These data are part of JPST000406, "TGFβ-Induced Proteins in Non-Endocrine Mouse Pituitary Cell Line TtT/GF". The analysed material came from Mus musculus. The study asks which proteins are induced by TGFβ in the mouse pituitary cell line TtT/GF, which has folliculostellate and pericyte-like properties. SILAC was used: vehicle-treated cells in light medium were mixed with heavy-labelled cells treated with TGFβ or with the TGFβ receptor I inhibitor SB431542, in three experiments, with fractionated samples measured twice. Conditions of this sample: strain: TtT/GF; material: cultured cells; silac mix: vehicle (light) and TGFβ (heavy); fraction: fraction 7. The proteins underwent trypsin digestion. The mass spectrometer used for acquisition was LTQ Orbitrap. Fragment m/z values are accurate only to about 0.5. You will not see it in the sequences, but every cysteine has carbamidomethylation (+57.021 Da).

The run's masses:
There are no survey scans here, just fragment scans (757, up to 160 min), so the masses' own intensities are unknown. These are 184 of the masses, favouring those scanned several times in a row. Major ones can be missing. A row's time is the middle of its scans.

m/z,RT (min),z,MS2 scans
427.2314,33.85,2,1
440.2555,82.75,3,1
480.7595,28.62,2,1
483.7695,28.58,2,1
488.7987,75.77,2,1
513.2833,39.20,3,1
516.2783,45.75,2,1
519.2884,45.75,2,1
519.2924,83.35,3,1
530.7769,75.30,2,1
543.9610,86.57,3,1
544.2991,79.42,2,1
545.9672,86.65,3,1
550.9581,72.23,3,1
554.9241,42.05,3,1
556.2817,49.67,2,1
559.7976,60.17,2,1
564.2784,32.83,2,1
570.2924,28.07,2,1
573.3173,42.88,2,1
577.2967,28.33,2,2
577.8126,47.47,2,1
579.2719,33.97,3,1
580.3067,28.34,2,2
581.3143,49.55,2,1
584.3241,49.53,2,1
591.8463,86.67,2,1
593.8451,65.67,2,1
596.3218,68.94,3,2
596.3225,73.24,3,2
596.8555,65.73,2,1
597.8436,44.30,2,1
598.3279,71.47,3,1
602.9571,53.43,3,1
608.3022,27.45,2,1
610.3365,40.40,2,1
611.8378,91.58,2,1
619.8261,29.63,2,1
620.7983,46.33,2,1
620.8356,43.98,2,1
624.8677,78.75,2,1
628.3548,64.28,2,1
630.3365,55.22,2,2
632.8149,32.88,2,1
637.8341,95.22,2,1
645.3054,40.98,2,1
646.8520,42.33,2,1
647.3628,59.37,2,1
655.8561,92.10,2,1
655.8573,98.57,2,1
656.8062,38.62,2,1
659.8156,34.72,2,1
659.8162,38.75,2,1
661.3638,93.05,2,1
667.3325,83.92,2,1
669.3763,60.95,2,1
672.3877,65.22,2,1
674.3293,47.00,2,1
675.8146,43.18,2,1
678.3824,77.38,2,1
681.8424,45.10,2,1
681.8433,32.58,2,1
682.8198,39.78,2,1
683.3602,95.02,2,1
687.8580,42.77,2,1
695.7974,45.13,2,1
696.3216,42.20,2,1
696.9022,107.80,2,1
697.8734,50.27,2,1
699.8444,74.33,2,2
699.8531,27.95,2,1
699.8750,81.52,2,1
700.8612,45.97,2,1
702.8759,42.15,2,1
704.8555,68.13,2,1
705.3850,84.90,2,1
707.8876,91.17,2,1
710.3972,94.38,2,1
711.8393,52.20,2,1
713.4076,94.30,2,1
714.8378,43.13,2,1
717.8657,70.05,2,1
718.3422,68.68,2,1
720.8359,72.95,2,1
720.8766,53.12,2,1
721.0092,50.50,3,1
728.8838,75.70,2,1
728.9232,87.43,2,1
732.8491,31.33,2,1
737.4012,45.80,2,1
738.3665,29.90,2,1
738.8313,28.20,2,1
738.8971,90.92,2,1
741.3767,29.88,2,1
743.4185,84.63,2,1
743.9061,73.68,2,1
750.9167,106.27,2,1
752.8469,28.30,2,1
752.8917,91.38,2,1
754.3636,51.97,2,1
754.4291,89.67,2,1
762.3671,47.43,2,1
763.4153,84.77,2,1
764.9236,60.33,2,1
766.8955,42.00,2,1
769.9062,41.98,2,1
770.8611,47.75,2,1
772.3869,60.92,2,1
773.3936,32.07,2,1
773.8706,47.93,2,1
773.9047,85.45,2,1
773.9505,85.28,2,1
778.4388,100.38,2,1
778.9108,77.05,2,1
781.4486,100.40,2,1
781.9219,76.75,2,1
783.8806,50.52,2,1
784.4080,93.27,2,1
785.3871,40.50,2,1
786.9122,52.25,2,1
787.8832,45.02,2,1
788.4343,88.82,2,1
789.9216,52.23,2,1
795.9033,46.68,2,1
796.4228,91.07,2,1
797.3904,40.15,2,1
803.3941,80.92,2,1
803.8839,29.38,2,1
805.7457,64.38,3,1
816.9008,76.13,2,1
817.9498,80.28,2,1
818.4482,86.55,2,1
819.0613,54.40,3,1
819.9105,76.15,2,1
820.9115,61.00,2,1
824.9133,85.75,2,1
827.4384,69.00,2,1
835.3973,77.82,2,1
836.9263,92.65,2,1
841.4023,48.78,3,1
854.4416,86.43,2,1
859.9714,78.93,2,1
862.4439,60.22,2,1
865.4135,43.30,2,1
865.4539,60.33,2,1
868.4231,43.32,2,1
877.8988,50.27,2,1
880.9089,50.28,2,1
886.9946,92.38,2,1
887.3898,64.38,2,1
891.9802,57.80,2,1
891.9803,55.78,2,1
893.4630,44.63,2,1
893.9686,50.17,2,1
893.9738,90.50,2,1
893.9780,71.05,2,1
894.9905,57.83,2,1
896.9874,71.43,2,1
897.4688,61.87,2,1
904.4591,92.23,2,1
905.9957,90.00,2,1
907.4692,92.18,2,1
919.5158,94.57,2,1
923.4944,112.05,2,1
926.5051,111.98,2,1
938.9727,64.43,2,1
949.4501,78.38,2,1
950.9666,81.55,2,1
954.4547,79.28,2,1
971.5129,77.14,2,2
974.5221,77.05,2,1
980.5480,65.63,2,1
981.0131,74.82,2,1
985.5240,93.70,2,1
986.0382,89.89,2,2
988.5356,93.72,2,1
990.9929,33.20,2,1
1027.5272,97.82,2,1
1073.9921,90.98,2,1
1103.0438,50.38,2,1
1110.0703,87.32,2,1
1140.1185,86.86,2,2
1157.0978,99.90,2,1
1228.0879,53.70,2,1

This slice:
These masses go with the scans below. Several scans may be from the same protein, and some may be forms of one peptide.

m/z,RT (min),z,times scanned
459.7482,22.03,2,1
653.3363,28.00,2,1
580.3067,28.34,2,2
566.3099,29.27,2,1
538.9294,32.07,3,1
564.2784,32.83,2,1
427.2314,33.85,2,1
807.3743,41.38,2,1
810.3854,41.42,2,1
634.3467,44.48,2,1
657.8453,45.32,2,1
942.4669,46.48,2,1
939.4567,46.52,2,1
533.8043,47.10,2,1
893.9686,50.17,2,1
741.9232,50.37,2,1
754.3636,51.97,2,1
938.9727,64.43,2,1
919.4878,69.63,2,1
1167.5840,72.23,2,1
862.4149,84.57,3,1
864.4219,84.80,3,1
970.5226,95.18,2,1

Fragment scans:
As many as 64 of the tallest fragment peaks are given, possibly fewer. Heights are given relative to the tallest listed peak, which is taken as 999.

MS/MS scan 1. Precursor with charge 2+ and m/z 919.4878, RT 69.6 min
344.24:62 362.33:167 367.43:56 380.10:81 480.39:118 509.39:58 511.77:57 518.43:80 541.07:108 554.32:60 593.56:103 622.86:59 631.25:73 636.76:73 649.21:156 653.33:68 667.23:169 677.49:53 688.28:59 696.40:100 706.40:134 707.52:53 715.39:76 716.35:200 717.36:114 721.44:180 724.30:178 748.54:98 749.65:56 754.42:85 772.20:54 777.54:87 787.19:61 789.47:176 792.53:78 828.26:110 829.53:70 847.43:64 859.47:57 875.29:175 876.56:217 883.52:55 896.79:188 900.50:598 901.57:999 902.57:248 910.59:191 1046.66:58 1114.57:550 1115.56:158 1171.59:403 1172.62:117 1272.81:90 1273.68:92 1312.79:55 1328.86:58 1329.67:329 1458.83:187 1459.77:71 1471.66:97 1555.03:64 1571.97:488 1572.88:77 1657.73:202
Match: HEIEGTGPPQAQLLWR(+6.02)
Confidence in the match: very strong, 99%
Peak assignments:
y3 +LWR(+6.02) 480.39
y5 +QL 721.44
y6 +A 792.53
y9 +PPQ 1114.57
y10 +G 1171.59
y11 +T 1272.81
y11(2+) 636.76
y12 +G 1329.67
y13 +E 1458.83
y14 +I 1571.97
b3 +HEI 380.10
b6 +EGT 667.23
b7 +G 724.30
b14 1471.66
b15 +W 1657.73
b15(2+) 829.53
y12-NH3 1312.79
y14-H2O(2+) 777.54
b6-H2O 649.21
b7-H2O 706.40
b9-H2O 900.50
a7 696.40
precursor-H2O(2+) 910.59
b7-H2O iso1 707.52
y9 iso1 1115.56
y10 iso1 1172.62
y13 iso1 1459.77
y14 iso1 1572.88

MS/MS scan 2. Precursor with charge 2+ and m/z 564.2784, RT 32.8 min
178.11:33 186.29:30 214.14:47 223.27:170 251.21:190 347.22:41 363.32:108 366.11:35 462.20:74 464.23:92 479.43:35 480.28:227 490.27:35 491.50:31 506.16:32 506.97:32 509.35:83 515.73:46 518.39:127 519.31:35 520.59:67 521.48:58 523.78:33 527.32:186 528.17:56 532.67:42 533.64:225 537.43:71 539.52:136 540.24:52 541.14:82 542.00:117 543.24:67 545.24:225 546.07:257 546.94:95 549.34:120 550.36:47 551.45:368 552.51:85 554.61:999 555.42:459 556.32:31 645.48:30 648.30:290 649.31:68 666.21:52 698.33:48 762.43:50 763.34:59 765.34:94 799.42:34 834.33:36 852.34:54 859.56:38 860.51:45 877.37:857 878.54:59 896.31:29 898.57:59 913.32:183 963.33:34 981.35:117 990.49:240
Match: HINDWVSEK
Confidence in the match: very strong, 99%
Peak assignments:
y3 +SEK 363.32
y6 +DWV 763.34
y7 +N 877.37
y8 +I 990.49
b2 +HI 251.21
b4 +ND 480.28
b5 +W 666.21
b6 +V 765.34
b7 +S 852.34
b8 +E 981.35
b3-H2O 347.22
b7-H2O 834.33
b8-H2O 963.33
y5 or b5-H2O 648.30
y7 iso1 878.54

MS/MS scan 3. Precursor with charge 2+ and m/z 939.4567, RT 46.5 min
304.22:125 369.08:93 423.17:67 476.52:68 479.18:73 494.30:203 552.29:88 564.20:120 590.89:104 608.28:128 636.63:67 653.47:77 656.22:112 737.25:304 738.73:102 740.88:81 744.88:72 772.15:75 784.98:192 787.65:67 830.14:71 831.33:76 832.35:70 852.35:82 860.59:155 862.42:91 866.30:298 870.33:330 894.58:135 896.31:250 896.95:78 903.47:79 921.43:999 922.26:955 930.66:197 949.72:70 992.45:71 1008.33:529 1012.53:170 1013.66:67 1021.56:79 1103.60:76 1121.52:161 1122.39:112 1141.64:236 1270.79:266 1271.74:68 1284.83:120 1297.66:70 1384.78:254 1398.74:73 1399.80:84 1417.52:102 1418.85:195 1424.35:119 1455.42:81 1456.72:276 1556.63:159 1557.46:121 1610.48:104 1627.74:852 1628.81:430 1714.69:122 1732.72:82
Match: HLATGNYLAAEENPSYK
Confidence in the match: very strong, 99%
Peak assignments:
y4 494.30
y5 +N 608.28
y6 +E 737.25
y7 +E 866.30
y9 +AA 1008.33
y10 +L 1121.52
y11 +Y 1284.83
y12 +N 1398.74
y13 +G 1455.42
y14 +T 1556.63
y15 +A 1627.74
b4 423.17
b8 870.33
b10 +AA 1012.53
b11 +E 1141.64
b12 +E 1270.79
b13 +N 1384.78
b15(2+) +PS 784.98
y10-H2O 1103.60
y10-H2O(2+) 552.29
b3-H2O 304.22
b8-H2O 852.35
b16-NH3 1714.69
precursor-H2O(2+) 930.66
b10 iso1 1013.66
y10 iso1 1122.39
b12 iso1 1271.74
y14 iso1 1557.46
y15 iso1 1628.81

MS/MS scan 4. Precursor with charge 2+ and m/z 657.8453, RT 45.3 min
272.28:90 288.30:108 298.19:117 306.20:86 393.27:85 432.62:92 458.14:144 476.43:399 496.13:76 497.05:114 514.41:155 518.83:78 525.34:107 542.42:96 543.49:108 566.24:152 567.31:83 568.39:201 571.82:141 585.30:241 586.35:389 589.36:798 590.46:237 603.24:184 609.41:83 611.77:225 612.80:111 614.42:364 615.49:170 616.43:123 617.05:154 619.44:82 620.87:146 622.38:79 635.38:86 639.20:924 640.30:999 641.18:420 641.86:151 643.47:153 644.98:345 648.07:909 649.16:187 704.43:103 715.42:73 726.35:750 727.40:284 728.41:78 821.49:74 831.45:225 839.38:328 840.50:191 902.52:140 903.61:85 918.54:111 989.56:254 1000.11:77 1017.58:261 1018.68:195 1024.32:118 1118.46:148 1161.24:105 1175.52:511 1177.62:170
Match: HCVTLDLPPEK(+6.02)
Confidence in the match: very strong, 99%
Peak assignments:
y4 476.43
y5 +L 589.36
y6 +D 704.43
y8 +TL 918.54
y9 +V 1017.58
y10 +C 1177.62
b2 +HC 298.19
b6 726.35
b7 +L 839.38
b7-H2O 821.49
y5 iso1 590.46
b6 iso1 727.40
b7 iso1 840.50
y9 iso1 1018.68

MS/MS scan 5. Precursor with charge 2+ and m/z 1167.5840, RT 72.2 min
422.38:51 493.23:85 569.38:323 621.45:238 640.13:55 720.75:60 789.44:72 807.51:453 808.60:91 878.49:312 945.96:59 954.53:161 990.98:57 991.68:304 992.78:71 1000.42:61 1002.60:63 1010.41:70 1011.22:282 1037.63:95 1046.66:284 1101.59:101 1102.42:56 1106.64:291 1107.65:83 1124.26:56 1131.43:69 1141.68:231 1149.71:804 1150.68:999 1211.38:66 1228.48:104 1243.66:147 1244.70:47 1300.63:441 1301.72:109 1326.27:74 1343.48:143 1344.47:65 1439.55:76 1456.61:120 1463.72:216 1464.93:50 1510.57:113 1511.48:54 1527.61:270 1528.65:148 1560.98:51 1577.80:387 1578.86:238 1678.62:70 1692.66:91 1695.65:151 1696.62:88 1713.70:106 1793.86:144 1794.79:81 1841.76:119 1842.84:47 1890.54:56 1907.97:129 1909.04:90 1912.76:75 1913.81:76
Match: NQALNTDNYGHDLASVQALQR(+6.02)
Confidence in the match: very strong, 99%
Peak assignments:
y3 +LQR(+6.02) 422.38
y4 +A 493.23
y5 +Q 621.45
y7 +SV 807.51
y8 +A 878.49
y9 +L 991.68
y10 +D 1106.64
y11 +H 1243.66
y12 +G 1300.63
y13 +Y 1463.72
y14 +N 1577.80
y16 +TD 1793.86
y17 +N 1907.97
y17(2+) 954.53
y18(2+) +L 1011.22
y19(2+) +A 1046.66
b11 1228.48
b12 +D 1343.48
b13 +L 1456.61
b14 +A 1527.61
b16 +SV 1713.70
b17 +Q 1841.76
b18 +A 1912.76
y19-H2O(2+) 1037.63
y20-H2O(2+) 1101.59
b11-NH3 1211.38
b13-NH3 1439.55
b14-NH3 1510.57
b16-H2O 1695.65
y7 iso1 808.60
y9 iso1 992.78
y10 iso1 1107.65
y11 iso1 1244.70
y12 iso1 1301.72
b12 iso1 1344.47
b14-NH3 iso1 1511.48
b14 iso1 1528.65
y14 iso1 1578.86
b16-H2O iso1 1696.62
y16 iso1 1794.79
b17 iso1 1842.84
y17 iso1 1909.04
b18 iso1 1913.81

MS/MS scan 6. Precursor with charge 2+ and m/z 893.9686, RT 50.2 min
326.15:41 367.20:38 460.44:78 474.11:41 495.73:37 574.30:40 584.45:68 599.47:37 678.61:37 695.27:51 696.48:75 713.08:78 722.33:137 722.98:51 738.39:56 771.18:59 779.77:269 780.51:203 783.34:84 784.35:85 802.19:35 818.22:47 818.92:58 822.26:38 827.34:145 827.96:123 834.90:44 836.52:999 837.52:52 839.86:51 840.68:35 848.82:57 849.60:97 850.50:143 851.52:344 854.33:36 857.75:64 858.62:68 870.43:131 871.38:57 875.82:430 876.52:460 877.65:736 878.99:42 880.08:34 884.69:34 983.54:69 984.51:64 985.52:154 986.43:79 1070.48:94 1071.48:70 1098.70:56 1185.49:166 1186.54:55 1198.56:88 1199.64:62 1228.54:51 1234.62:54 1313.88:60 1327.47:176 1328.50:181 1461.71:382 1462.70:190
Match: LDSSAGASLSSDHVK(+6.02)PLP
Confidence in the match: very strong, 99%
Peak assignments:
y3 +PLP 326.15
y4 +K(+6.02) 460.44
y6 +HV 696.48
y9 +SSD 985.52
y10 +L 1098.70
y11 +S 1185.49
b5 474.11
b9 802.19
b13 1228.54
b14 +V 1327.47
b15 +K(+6.02) 1461.71
b17(2+) +PL 836.52
b9-H2O 784.35
a7 574.30
y16(2+) or b16(2+) 779.77
y9 iso1 986.43
y11 iso1 1186.54
b14 iso1 1328.50
b15 iso1 1462.70

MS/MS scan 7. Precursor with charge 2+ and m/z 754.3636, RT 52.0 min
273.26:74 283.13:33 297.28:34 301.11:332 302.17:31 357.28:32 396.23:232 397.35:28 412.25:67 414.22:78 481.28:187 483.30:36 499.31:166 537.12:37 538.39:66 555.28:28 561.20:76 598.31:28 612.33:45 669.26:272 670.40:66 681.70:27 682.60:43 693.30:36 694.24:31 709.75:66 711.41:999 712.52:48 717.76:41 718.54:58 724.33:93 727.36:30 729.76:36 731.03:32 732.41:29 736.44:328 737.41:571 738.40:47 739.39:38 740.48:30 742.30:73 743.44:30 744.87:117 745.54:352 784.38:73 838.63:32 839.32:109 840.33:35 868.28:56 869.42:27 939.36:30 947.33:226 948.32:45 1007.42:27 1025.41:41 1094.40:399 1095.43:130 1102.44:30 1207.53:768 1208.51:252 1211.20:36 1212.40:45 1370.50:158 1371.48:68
Match: HYLFYDGESVSGK(+6.02)
Confidence in the match: very strong, 99%
Peak assignments:
y3 +SGK(+6.02) 297.28
y4 +V 396.23
y5 +S 483.30
y6 +E 612.33
y7 +G 669.26
y8 +D 784.38
y9 +Y 947.33
y10 +F 1094.40
y11 +L 1207.53
y12 +Y 1370.50
b2 +HY 301.11
b3 +L 414.22
b4 +F 561.20
b5 +Y 724.33
b6 +D 839.32
b8 +GE 1025.41
b2-H2O 283.13
b8-H2O 1007.42
precursor-H2O(2+) 745.54
y4 iso1 397.35
y7 iso1 670.40
b6 iso1 840.33
y9 iso1 948.32
y10 iso1 1095.43
y11 iso1 1208.51
y12 iso1 1371.48

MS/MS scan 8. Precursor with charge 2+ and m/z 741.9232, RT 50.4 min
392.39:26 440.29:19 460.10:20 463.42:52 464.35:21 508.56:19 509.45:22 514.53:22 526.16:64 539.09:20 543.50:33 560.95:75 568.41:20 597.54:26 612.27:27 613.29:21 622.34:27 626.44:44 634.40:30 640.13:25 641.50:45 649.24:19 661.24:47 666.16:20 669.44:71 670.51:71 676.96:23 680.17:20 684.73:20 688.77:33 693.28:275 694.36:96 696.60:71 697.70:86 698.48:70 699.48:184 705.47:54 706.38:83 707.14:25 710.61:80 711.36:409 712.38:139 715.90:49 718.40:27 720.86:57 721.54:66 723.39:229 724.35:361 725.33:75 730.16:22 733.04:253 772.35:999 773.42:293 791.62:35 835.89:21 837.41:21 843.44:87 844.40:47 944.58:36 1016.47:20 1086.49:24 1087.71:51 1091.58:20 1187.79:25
Match: LLAVAATAPPDAPNR(+6.02)
Confidence in the match: very strong, 99%
Peak assignments:
y3 +PNR(+6.02) 392.39
y4 +A 463.42
y7 +PPD 772.35
y8 +A 843.44
y9 +T 944.58
y11 +AA 1086.49
b8 711.36
b12 1091.58
b7-H2O 622.34
b8-H2O 693.28
precursor-H2O(2+) 733.04
y4 iso1 464.35
b8-H2O iso1 694.36
b8 iso1 712.38
y7 iso1 773.42
y8 iso1 844.40

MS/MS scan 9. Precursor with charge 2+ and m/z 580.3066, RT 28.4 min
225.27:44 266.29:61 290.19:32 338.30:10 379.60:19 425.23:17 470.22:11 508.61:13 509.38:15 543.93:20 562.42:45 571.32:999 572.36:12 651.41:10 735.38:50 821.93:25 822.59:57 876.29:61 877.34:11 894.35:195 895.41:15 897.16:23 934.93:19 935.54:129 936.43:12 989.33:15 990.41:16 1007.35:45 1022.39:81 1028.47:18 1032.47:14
Match: HSLSPEQDIK(+6.02)
Confidence in the match: very strong, 99%
Peak assignments:
y2 +IK(+6.02) 266.29
y6 735.38
y7 +S 822.59
y8 +L 935.54
y9 +S 1022.39
b2 +HS 225.27
b8 894.35
b9 +I 1007.35
b8-H2O 876.29
precursor-H2O(2+) 571.32
b8 iso1 895.41
y8 iso1 936.43

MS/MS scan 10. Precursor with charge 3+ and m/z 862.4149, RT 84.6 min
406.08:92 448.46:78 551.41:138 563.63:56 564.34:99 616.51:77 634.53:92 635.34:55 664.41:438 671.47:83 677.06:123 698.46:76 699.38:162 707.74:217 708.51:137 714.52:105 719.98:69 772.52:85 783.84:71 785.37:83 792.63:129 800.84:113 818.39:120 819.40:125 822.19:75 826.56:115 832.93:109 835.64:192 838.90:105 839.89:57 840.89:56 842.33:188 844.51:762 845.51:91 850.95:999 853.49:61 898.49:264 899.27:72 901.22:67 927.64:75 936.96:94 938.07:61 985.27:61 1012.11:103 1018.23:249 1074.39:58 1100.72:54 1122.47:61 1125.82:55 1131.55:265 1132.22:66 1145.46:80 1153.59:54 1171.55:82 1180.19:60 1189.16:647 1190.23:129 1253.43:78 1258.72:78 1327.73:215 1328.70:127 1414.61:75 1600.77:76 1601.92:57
Match: AHDGGIYAISWSPDSTHLLSASGDK
Confidence in the match: very strong, 99%
Peak assignments:
y4 406.08
y6 +SA 564.34
y9 +HLL 927.64
y13 1327.73
y13(2+) 664.41
y14 +S 1414.61
y14(2+) 707.74
y15 +W 1600.77
y15(2+) 800.84
y16(2+) +S 844.51
y16(3+) 563.63
y17(2+) +I 901.22
y19(2+) +YA 1018.23
y22(2+) +GGI 1131.55
y23(2+) +D 1189.16
y24(3+) +H 838.90
b6 551.41
b7 +Y 714.52
b8 +A 785.37
b11 +ISW 1171.55
b12 +S 1258.72
y8-H2O 772.52
y16-H2O(2+) 835.64
y23-H2O(2+) 1180.19
b9 or b17(2+) 898.49
y13 iso1 1328.70
y15 iso1 1601.92

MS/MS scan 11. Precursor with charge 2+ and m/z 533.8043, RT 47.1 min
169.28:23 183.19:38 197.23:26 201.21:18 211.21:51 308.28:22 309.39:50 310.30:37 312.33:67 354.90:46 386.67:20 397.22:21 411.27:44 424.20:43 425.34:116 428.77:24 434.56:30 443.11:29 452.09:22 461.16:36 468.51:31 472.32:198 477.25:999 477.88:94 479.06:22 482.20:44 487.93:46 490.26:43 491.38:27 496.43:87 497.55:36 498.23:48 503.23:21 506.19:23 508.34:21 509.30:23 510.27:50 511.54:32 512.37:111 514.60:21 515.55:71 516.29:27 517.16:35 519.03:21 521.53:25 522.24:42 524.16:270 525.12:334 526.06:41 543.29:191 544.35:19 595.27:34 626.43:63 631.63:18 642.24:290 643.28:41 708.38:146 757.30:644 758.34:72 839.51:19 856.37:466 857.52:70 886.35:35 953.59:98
Match: LPVDVAYQR(+6.02)
Confidence in the match: very strong, 99%
Peak assignments:
y2 +QR(+6.02) 309.39
y3 +Y 472.32
y4 +A 543.29
y5 +V 642.24
y6 +D 757.30
y7 +V 856.37
y8 +P 953.59
y8(2+) 477.25
b2 +LP 211.21
b4 +VD 425.34
b5 +V 524.16
b6 +A 595.27
b8 +YQ 886.35
y7-NH3 839.51
a2 183.19
a5 496.43
precursor-H2O(2+) 525.12
y4 iso1 544.35
y5 iso1 643.28
y7 iso1 857.52

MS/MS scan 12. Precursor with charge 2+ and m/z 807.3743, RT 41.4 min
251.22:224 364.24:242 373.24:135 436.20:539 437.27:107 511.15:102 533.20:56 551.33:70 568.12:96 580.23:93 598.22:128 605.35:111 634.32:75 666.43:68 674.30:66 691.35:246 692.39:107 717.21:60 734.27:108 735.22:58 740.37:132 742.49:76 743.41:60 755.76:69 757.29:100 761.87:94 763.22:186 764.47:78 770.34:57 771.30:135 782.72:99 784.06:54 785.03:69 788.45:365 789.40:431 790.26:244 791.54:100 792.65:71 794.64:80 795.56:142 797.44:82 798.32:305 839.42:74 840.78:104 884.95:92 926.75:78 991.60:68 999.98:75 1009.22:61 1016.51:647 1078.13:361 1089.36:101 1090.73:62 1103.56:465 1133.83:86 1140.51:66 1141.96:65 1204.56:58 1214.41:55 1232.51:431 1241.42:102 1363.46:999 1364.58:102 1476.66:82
Match: HLMESPANEMTPTR
Confidence in the match: very strong, 99%
Peak assignments:
y3 +PTR 373.24
y5 +MT 605.35
y6 +E 734.27
y9 +PAN 1016.51
y10 +S 1103.56
y11 +E 1232.51
y12 +M 1363.46
y13 +L 1476.66
b2 +HL 251.22
b4 +ME 511.15
b5 +S 598.22
b10 1140.51
b11 +T 1241.42
y6-NH3 717.21
y11-H2O 1214.41
b3-H2O 364.24
b5-H2O 580.23
b9-H2O 991.60
precursor-H2O(2+) 798.32
y6 iso1 735.22
y12 iso1 1364.58

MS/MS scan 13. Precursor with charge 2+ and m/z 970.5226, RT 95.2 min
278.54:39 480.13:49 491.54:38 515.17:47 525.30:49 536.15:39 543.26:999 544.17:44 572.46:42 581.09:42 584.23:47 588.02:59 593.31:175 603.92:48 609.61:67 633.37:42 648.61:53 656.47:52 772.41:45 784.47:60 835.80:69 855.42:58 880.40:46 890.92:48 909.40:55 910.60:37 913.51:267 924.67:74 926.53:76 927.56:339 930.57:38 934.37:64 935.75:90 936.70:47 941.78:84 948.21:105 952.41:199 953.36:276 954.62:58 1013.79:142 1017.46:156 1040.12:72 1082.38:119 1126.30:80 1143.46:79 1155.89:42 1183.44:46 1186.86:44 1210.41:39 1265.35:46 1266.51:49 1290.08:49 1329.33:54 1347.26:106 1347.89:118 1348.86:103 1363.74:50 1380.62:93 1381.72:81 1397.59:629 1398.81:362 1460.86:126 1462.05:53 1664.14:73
Match: DNHLLGTFDLTGIPPAPR(+6.02)
Confidence in the match: strong, 90%
Peak assignments:
y5 543.26
y6 +I 656.47
y9 +LTG 927.56
y13 1347.89
y14 +L 1460.86
b4 480.13
b5 +L 593.31
b10 1126.30
b13 +TGI 1397.59
y5-H2O 525.30
b6-NH3 633.37
b8-H2O 880.40
b12-H2O 1266.51
b13-NH3 1380.62
y5 iso1 544.17
y13 iso1 1348.86
b13-NH3 iso1 1381.72
y14 iso1 1462.05

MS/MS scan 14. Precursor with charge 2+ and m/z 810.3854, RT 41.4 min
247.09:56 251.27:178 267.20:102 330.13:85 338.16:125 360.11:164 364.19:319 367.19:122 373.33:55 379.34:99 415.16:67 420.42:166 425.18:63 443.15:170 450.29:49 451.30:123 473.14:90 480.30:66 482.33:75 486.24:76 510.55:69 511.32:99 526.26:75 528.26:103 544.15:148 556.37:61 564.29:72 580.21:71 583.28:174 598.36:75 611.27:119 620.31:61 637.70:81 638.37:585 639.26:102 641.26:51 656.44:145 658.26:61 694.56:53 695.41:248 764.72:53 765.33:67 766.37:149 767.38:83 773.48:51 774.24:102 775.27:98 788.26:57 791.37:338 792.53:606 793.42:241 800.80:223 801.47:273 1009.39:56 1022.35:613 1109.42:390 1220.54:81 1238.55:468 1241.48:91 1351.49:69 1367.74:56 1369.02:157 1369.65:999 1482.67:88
Compared with scan 12, this peptide measures about 6.02 Da heavier. Recurring here: scan 12's b2, b4, b5 and b11. Moved by the same mass: that scan's y3 to 379.34, y5 to 611.27, y9 to 1022.35, y10 to 1109.42, y11 to 1238.55.
Match: HLMESPANEMTPTR(+6.02)
Confidence in the match: very strong, 99%
Peak assignments:
y3 +PTR(+6.02) 379.34
y4 +T 480.30
y5 +M 611.27
y9 1022.35
y10 +S 1109.42
y11 +E 1238.55
y12 +M 1369.65
y13 +L 1482.67
b2 +HL 251.27
b4 +ME 511.32
b5 +S 598.36
b6 +P 695.41
b7 +A 766.37
b9 +NE 1009.39
b11 +MT 1241.48
y11-H2O 1220.54
y12-H2O 1351.49
b3-H2O 364.19
b5-H2O 580.21
precursor-H2O(2+) 801.47
b7 iso1 767.38

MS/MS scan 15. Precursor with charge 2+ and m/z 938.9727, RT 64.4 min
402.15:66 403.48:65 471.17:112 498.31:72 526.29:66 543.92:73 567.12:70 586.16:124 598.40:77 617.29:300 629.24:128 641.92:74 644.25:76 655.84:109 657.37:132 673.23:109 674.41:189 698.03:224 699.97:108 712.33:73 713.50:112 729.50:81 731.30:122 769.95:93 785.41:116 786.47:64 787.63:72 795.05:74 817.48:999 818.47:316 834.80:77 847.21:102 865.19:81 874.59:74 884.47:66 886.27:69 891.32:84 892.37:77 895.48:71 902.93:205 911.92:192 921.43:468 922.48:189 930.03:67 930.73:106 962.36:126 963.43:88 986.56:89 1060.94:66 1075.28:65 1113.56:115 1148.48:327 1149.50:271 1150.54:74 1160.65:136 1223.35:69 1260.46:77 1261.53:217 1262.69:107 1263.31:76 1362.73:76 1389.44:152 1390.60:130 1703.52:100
Match: IQSSNSFDNVSPVVSYK(+6.02)
Confidence in the match: very strong, 99%
Peak assignments:
y7 785.41
y8 +V 884.47
y10 +DN 1113.56
y11 +F 1260.46
y12(2+) +S 674.41
y13(2+) +N 731.30
b6 617.29
b10-NH3 1075.28
precursor-H2O(2+) 930.03
y7 iso1 786.47

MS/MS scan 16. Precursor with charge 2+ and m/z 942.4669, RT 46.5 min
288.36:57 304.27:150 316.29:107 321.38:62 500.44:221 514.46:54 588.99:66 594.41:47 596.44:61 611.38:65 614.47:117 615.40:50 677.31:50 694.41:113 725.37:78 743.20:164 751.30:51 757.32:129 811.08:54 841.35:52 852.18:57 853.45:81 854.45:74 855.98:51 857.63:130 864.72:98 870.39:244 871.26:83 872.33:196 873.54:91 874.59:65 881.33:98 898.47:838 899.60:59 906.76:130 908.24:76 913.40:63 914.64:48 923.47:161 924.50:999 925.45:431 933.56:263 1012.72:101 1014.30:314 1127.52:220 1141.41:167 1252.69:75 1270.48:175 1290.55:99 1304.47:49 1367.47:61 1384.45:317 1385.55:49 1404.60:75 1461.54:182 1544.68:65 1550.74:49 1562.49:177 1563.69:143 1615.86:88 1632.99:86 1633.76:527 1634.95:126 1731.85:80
Relative to scan 3, this peptide measures about 6.02 Da heavier. Recurring here: scan 3's b8, b11, b12 and b13. Moved by the same mass: scan 3's y4 to 500.44, y5 to 614.47, y6 to 743.20, y7 to 872.33, y9 to 1014.30.
Match: HLATGNYLAAEENPSYK(+6.02)
Confidence in the match: very strong, 99%
Peak assignments:
y2 +YK(+6.02) 316.29
y4 +PS 500.44
y5 +N 614.47
y6 +E 743.20
y7 +E 872.33
y9 +AA 1014.30
y10 +L 1127.52
y11 +Y 1290.55
y12 +N 1404.60
y13 +G 1461.54
y14 +T 1562.49
y15 +A 1633.76
b6 594.41
b7 +Y 757.32
b8 +L 870.39
b11 +AAE 1141.41
b12 +E 1270.48
b13 +N 1384.45
b16 +PSY 1731.85
y6-H2O 725.37
y14-H2O 1544.68
b3-H2O 304.27
b8-H2O 852.18
b8-NH3 853.45
b9-H2O 923.47
b9-NH3 924.50
b12-H2O 1252.69
b13-NH3 1367.47
b15-H2O 1550.74
a9 913.40
precursor-H2O(2+) 933.56
y5 iso1 615.40
b8 iso1 871.26
b9-NH3 iso1 925.45
b13 iso1 1385.55
y14 iso1 1563.69
y15 iso1 1634.95

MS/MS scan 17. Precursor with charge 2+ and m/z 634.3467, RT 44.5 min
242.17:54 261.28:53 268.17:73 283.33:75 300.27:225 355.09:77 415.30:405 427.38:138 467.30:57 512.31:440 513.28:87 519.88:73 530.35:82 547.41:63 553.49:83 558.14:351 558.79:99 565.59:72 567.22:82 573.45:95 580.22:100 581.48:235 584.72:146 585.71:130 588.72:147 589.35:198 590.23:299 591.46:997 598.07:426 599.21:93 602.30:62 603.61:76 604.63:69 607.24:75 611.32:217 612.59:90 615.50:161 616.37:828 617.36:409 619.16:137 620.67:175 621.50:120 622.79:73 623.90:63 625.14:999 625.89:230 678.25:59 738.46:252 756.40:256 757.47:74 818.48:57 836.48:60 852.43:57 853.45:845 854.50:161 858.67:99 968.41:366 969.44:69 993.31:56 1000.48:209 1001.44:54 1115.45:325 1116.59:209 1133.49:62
Match: HR(+6.02)PDLIDFDK(+6.02)
Confidence in the match: very strong, 99%
Peak assignments:
y2 +DK(+6.02) 268.17
y3 +F 415.30
y4 +D 530.35
y6 +LI 756.40
y8 +PD 968.41
b2 +HR(+6.02) 300.27
b4 +PD 512.31
b6 +LI 738.46
b7 +D 853.45
b8 +F 1000.48
b9 +D 1115.45
b2-NH3 283.33
b5-H2O 607.24
b7-NH3 836.48
b7(2+) or y7-H2O(2+) 427.38
b4 iso1 513.28
y6 iso1 757.47
b7 iso1 854.50
y8 iso1 969.44
b8 iso1 1001.44
b9 iso1 1116.59

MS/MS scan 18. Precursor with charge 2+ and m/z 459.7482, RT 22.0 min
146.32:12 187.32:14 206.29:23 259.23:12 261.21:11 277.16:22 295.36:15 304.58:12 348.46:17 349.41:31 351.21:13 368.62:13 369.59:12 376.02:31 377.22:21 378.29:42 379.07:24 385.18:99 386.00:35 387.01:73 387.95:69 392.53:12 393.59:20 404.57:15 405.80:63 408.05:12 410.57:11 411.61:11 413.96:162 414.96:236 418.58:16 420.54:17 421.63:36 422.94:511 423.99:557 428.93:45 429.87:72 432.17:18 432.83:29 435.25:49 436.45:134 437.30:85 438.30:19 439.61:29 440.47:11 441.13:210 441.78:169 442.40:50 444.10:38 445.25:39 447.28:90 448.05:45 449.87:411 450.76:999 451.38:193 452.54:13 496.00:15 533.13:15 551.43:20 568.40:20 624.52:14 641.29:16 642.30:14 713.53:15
Match: unassigned

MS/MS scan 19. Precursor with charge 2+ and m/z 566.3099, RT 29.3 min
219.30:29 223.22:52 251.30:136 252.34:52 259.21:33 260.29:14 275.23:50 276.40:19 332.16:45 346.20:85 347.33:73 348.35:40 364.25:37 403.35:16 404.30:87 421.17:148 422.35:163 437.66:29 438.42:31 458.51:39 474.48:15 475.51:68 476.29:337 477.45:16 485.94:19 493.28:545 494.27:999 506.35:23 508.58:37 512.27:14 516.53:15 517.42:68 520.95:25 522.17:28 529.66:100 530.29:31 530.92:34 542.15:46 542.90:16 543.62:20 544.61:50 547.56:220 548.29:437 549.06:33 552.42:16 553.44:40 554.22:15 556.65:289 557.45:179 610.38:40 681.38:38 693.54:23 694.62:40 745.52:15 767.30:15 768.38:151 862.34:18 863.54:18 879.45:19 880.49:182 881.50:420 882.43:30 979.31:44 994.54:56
Match: HLLSAGDGEVK(+6.02)
Confidence in the match: very strong, 99%
Peak assignments:
y4 438.42
y5 +D 553.44
y6 +G 610.38
y7 +A 681.38
y8 +S 768.38
y9 +L 881.50
y10 +L 994.54
b2 +HL 251.30
b9 880.49
b3-H2O 346.20
a2 223.22
y9 iso1 882.43

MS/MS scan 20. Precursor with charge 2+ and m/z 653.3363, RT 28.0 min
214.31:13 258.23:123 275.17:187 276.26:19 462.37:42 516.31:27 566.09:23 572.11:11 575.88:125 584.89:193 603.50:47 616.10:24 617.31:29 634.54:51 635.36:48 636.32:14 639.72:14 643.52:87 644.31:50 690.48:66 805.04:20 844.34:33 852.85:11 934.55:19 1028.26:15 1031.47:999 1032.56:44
Match: HHPEDVEPALR(+6.02)
Confidence in the match: very strong, 99%
Peak assignments:
y4 462.37
y6 +VE 690.48
y8 +ED 934.55
y9 +P 1031.47
y9(2+) 516.31
y10(2+) +H 584.89
b2 +HH 275.17
b7 844.34
y10-H2O(2+) 575.88
y9 iso1 1032.56

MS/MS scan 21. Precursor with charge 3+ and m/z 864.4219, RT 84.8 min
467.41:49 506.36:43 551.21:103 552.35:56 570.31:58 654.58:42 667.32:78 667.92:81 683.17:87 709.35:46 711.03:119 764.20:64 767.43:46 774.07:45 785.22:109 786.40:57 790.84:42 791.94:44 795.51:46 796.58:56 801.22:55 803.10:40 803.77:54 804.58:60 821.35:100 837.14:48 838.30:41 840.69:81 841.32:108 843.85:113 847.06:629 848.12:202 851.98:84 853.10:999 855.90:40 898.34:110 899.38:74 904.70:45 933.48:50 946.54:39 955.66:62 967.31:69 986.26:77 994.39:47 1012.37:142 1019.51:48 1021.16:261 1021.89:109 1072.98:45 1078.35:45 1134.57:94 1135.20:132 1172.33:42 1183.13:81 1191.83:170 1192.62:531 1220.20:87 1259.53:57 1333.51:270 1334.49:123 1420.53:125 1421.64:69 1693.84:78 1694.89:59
Relative to scan 10, the neutral mass is about 6.02 Da heavier. Shared peaks include that scan's b6 and b8. Moved by the same mass, divided by the ion's charge: scan 10's y9 to 933.48, y13 to 1333.51, y13(2+) to 667.32, y14 to 1420.53, y14(2+) to 711.03.
Match: AHDGGIYAISWSPDSTHLLSASGDK(+6.02)
Confidence in the match: very strong, 99%
Peak assignments:
y7 683.17
y9 +HL 933.48
y13 1333.51
y13(2+) 667.32
y14 +S 1420.53
y14(2+) 711.03
y15(2+) +W 803.77
y16(2+) +S 847.06
y19(2+) +YAI 1021.16
y22(2+) +GGI 1134.57
y23(2+) +D 1191.83
y24(3+) +H 840.69
b6 551.21
b8 +YA 785.22
b9 +I 898.34
b24(2+) 1220.20
y23-H2O(2+) 1183.13
b10-H2O 967.31
b16-NH3(2+) or b16-H2O(2+) 821.35
y19-NH3(2+) or y19-H2O(2+) 1012.37
b8 iso1 786.40
b9 iso1 899.38
y13 iso1 1334.49
y14 iso1 1421.64

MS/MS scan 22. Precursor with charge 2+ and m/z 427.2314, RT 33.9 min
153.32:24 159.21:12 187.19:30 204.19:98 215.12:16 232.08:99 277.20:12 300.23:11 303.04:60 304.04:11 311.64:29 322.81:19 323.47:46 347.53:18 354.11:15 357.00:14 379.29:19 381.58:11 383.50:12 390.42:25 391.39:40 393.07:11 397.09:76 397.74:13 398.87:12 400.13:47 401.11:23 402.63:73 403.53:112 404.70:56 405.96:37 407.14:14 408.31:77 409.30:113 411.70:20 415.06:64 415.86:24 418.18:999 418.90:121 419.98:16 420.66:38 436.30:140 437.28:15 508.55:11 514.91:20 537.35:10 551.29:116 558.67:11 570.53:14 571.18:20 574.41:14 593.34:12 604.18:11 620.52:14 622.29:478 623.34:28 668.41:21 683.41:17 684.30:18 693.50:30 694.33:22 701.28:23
Match: CAADLGLK(+6.02)
Confidence in the match: very strong, 99%
Peak assignments:
y1 +K(+6.02) 153.32
y4 +LGL 436.30
y5 +D 551.29
y6 +A 622.29
y6(2+) 311.64
y7 +A 693.50
b2 +CA 232.08
b3 +A 303.04
b7 701.28
b4-H2O 400.13
a2 204.19
y4 iso1 437.28
y6 iso1 623.34

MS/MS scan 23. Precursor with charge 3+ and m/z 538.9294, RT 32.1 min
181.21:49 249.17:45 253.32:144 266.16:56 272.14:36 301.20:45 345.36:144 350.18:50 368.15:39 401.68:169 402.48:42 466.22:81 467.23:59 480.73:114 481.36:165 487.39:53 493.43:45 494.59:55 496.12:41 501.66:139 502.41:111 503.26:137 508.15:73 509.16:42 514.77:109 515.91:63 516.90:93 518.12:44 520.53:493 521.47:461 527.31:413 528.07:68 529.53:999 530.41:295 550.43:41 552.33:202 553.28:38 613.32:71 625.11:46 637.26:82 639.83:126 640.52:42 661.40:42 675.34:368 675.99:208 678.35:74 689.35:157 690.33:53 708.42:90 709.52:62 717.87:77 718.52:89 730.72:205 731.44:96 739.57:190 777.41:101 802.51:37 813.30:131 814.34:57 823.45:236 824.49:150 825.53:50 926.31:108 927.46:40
Match: HQAFEAELHANADR(+6.02)
Confidence in the match: very strong, 99%
Peak assignments:
y1 +R(+6.02) 181.21
y4 +NAD 481.36
y5 +A 552.33
y6 +H 689.35
y6(2+) 345.36
y7 +L 802.51
y7(2+) 401.68
y9(2+) +AE 501.66
y11(2+) +FE 639.83
y12(2+) +A 675.34
y13(2+) +Q 739.57
b2 +HQ 266.16
b5 +AFE 613.32
b7 +AE 813.30
b8 +L 926.31
b13(2+) 717.87
y3-NH3 350.18
b2-NH3 249.17
y8(2+) or b4-H2O 466.22
y5 iso1 553.28
y6 iso1 690.33
b7 iso1 814.34
b8 iso1 927.46

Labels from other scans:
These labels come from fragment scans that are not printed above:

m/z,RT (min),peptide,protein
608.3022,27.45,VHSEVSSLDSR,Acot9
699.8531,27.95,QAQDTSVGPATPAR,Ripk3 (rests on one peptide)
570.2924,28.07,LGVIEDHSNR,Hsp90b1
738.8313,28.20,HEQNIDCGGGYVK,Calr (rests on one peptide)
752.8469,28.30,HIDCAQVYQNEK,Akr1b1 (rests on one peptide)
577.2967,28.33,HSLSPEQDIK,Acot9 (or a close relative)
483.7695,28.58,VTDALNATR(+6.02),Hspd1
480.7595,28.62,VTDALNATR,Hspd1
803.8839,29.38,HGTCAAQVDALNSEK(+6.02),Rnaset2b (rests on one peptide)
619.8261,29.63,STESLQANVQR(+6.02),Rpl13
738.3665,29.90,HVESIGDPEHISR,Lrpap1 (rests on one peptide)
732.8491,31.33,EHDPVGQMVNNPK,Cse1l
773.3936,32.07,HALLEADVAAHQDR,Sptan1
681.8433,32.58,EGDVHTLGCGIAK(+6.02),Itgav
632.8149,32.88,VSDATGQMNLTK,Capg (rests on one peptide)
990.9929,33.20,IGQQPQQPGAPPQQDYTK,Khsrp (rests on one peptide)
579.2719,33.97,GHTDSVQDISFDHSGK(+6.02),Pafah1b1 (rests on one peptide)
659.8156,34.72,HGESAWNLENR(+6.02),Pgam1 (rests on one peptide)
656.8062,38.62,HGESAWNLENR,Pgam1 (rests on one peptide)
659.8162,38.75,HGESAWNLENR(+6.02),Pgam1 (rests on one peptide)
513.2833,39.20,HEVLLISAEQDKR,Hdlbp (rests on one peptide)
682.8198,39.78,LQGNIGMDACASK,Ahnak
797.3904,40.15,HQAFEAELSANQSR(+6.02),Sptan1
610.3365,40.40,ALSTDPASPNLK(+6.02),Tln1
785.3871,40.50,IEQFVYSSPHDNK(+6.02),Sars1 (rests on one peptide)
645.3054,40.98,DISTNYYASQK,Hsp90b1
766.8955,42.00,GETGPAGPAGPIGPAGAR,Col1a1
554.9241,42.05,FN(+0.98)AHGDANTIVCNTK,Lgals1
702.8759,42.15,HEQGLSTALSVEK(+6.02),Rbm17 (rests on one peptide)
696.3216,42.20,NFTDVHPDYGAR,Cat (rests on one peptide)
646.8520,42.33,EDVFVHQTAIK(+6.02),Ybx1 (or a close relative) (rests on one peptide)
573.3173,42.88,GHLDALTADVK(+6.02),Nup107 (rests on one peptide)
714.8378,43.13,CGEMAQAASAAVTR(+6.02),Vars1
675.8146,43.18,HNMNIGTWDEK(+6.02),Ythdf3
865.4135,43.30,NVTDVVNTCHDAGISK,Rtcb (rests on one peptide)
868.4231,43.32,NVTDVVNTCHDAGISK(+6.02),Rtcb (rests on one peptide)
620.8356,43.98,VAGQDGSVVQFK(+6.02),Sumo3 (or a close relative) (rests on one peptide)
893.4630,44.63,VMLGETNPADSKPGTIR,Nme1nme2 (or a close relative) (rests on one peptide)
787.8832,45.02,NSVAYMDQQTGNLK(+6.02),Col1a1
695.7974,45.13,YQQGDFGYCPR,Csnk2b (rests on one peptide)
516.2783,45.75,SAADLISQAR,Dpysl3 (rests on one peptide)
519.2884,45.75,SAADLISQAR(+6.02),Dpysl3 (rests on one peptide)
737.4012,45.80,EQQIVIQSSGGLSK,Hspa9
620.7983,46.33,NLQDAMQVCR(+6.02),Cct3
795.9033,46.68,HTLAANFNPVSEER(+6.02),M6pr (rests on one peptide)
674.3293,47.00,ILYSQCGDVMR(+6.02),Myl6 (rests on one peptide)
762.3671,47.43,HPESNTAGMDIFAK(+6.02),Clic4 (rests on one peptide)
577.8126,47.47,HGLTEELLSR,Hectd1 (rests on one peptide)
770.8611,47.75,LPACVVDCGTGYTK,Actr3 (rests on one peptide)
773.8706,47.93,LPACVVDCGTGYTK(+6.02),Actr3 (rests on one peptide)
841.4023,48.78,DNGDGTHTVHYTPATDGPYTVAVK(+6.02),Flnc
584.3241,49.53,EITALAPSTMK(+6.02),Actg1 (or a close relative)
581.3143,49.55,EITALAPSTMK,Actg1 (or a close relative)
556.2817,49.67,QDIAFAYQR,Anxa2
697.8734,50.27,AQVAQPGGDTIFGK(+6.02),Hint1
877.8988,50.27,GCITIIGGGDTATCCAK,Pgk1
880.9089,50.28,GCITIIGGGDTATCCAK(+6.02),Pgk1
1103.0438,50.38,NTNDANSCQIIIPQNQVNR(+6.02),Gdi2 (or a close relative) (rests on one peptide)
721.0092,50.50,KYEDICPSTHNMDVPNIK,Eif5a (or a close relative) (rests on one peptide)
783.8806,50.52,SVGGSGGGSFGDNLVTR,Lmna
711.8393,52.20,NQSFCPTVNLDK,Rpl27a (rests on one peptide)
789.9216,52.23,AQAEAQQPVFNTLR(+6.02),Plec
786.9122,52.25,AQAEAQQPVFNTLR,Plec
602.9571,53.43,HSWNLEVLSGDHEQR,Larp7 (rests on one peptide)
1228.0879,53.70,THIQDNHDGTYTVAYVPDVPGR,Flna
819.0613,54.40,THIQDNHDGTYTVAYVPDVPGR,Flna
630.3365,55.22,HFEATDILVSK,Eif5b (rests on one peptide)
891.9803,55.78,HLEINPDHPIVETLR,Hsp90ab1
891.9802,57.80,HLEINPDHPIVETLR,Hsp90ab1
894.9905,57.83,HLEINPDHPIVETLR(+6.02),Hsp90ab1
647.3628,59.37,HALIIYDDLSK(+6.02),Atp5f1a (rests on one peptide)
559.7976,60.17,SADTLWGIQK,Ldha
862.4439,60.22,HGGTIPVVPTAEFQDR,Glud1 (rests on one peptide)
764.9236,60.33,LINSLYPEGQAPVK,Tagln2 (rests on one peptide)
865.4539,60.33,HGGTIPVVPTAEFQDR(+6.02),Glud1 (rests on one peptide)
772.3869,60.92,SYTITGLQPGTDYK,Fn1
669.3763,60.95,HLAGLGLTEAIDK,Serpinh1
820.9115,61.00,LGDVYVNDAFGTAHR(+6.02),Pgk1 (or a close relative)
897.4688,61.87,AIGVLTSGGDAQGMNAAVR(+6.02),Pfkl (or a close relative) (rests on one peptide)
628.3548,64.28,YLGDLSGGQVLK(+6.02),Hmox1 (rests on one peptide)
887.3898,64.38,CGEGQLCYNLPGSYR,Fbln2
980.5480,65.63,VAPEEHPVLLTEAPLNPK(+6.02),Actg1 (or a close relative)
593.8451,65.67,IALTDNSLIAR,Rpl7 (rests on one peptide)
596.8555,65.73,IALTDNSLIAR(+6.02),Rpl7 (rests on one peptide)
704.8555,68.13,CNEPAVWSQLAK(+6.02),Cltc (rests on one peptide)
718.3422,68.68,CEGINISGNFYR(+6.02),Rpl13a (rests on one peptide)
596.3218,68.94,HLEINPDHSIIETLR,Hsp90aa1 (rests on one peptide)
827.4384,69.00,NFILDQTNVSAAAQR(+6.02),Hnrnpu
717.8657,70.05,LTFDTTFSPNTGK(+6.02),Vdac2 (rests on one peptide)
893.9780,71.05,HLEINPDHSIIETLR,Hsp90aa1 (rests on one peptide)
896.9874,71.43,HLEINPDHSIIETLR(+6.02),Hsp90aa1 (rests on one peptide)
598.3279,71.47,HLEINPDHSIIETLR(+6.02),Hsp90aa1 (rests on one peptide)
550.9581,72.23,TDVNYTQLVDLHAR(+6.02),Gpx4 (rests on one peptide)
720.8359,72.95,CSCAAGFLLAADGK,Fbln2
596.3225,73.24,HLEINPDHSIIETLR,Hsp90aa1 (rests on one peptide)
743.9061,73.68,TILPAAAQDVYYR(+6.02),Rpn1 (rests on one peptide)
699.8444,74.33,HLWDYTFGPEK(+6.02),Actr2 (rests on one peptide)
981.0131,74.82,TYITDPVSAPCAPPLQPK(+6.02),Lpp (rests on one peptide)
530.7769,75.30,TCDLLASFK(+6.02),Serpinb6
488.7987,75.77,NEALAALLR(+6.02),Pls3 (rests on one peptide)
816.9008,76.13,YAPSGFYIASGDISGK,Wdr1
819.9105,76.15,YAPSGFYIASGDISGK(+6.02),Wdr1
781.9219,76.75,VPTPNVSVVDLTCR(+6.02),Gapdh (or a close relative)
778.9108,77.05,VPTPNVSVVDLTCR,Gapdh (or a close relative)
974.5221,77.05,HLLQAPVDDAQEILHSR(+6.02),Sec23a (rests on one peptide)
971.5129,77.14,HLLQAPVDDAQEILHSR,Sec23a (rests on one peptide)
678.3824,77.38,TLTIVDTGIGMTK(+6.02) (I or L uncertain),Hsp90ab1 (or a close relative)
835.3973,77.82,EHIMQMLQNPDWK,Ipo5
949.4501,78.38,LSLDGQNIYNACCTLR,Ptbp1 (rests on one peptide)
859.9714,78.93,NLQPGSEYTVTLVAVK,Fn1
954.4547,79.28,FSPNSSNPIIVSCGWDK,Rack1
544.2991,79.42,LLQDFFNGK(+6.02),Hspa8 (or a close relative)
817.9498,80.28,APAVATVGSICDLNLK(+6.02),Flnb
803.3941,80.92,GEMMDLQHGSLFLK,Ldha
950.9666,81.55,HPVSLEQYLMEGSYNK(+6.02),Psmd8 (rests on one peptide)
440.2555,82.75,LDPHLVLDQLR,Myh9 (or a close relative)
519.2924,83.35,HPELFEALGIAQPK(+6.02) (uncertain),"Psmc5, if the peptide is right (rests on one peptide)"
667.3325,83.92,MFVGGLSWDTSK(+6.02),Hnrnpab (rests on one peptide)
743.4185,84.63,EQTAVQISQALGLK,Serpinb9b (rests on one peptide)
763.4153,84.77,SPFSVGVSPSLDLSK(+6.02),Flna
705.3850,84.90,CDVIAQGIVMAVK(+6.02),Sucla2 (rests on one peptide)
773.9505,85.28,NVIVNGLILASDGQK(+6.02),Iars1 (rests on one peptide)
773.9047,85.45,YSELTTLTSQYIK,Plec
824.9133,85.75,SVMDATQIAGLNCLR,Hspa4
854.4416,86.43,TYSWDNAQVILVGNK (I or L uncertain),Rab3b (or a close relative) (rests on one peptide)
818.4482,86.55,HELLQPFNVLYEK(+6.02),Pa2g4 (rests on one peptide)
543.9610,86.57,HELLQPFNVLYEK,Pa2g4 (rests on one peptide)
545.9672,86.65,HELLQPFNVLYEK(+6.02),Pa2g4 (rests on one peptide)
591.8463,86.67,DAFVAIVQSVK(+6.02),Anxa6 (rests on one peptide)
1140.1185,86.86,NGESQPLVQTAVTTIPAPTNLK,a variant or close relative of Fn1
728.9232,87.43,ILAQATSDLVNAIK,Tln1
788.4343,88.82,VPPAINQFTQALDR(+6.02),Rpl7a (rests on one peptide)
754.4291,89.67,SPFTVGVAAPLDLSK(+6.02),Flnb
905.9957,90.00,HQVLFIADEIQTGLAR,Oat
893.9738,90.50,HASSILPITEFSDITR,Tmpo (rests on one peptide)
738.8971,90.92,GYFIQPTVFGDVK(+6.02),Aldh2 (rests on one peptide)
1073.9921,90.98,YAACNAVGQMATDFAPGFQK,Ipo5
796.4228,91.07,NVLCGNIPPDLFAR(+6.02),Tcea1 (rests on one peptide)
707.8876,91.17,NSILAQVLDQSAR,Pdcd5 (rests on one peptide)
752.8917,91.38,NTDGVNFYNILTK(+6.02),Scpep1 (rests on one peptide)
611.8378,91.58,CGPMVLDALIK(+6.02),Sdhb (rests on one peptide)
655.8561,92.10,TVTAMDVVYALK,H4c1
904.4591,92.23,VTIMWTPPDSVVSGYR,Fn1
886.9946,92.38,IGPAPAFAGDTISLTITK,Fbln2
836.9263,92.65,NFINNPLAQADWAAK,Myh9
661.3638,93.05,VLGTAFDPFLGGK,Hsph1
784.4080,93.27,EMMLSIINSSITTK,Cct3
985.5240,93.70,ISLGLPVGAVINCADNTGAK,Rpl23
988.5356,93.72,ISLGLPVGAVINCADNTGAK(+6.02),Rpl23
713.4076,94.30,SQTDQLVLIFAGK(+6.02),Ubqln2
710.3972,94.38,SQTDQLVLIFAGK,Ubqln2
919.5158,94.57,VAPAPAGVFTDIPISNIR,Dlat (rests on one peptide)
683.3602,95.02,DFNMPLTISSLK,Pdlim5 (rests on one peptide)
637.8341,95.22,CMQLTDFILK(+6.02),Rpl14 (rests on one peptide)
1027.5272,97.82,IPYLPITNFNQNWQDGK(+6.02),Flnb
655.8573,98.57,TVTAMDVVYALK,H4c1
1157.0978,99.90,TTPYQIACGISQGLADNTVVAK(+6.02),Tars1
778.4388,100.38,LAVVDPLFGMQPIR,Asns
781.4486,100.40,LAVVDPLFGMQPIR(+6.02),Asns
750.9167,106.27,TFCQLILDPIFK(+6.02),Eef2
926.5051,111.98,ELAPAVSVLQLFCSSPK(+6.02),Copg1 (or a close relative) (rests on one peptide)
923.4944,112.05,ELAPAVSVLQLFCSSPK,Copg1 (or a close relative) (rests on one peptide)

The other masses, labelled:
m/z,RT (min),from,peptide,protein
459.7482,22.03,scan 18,no label,-
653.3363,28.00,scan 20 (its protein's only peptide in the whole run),HHPEDVEPALR(+6.02),Akr1a1 (rests on one peptide)
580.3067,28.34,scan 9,HSLSPEQDIK(+6.02),Acot9 (or a close relative)
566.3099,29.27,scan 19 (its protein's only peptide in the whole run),HLLSAGDGEVK(+6.02),Thoc6 (rests on one peptide)
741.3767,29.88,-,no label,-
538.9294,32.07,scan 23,HQAFEAELHANADR(+6.02),Sptan1
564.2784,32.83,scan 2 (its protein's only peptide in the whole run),HINDWVSEK,Serpinb8 (rests on one peptide)
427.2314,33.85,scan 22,CAADLGLK(+6.02),Hint1
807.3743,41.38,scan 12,HLMESPANEMTPTR,Lap3
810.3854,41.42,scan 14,HLMESPANEMTPTR(+6.02),Lap3
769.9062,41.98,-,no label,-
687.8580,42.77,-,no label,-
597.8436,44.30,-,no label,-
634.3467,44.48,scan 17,HR(+6.02)PDLIDFDK(+6.02),Sptbn1 (or a close relative)
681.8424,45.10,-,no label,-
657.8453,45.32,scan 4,HCVTLDLPPEK(+6.02),Lrpprc
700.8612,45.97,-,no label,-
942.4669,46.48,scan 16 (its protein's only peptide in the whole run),HLATGNYLAAEENPSYK(+6.02),Itpr3 (rests on one peptide)
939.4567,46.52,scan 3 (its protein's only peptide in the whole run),HLATGNYLAAEENPSYK,Itpr3 (rests on one peptide)
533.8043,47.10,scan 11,LPVDVAYQR(+6.02),Plec
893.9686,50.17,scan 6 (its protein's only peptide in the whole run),LDSSAGASLSSDHVK(+6.02)PLP,Pycr1 (rests on one peptide)
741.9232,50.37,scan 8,LLAVAATAPPDAPNR(+6.02),Vcl
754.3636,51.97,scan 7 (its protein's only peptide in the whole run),HYLFYDGESVSGK(+6.02),Vps26a (rests on one peptide)
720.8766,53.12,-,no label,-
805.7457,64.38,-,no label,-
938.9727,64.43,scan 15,IQSSNSFDNVSPVVSYK(+6.02),Itgav
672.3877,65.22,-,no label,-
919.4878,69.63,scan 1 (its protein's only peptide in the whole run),HEIEGTGPPQAQLLWR(+6.02),Niban2 (rests on one peptide)
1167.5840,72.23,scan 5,NQALNTDNYGHDLASVQALQR(+6.02),Sptan1
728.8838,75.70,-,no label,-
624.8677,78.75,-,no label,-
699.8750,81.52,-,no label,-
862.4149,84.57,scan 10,AHDGGIYAISWSPDSTHLLSASGDK,Wdr1
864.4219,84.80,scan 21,AHDGGIYAISWSPDSTHLLSASGDK(+6.02),Wdr1
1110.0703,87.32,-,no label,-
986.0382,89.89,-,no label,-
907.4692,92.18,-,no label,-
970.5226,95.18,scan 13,DNHLLGTFDLTGIPPAPR(+6.02),Hspa5
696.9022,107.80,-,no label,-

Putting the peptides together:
- Scans 5 and 23: 2 peptides of Spectrin alpha chain, non-erythrocytic 1 (Sptan1, P16546). These scans cover residues 1253-1273 and 1592-1605 of its 2472 residues.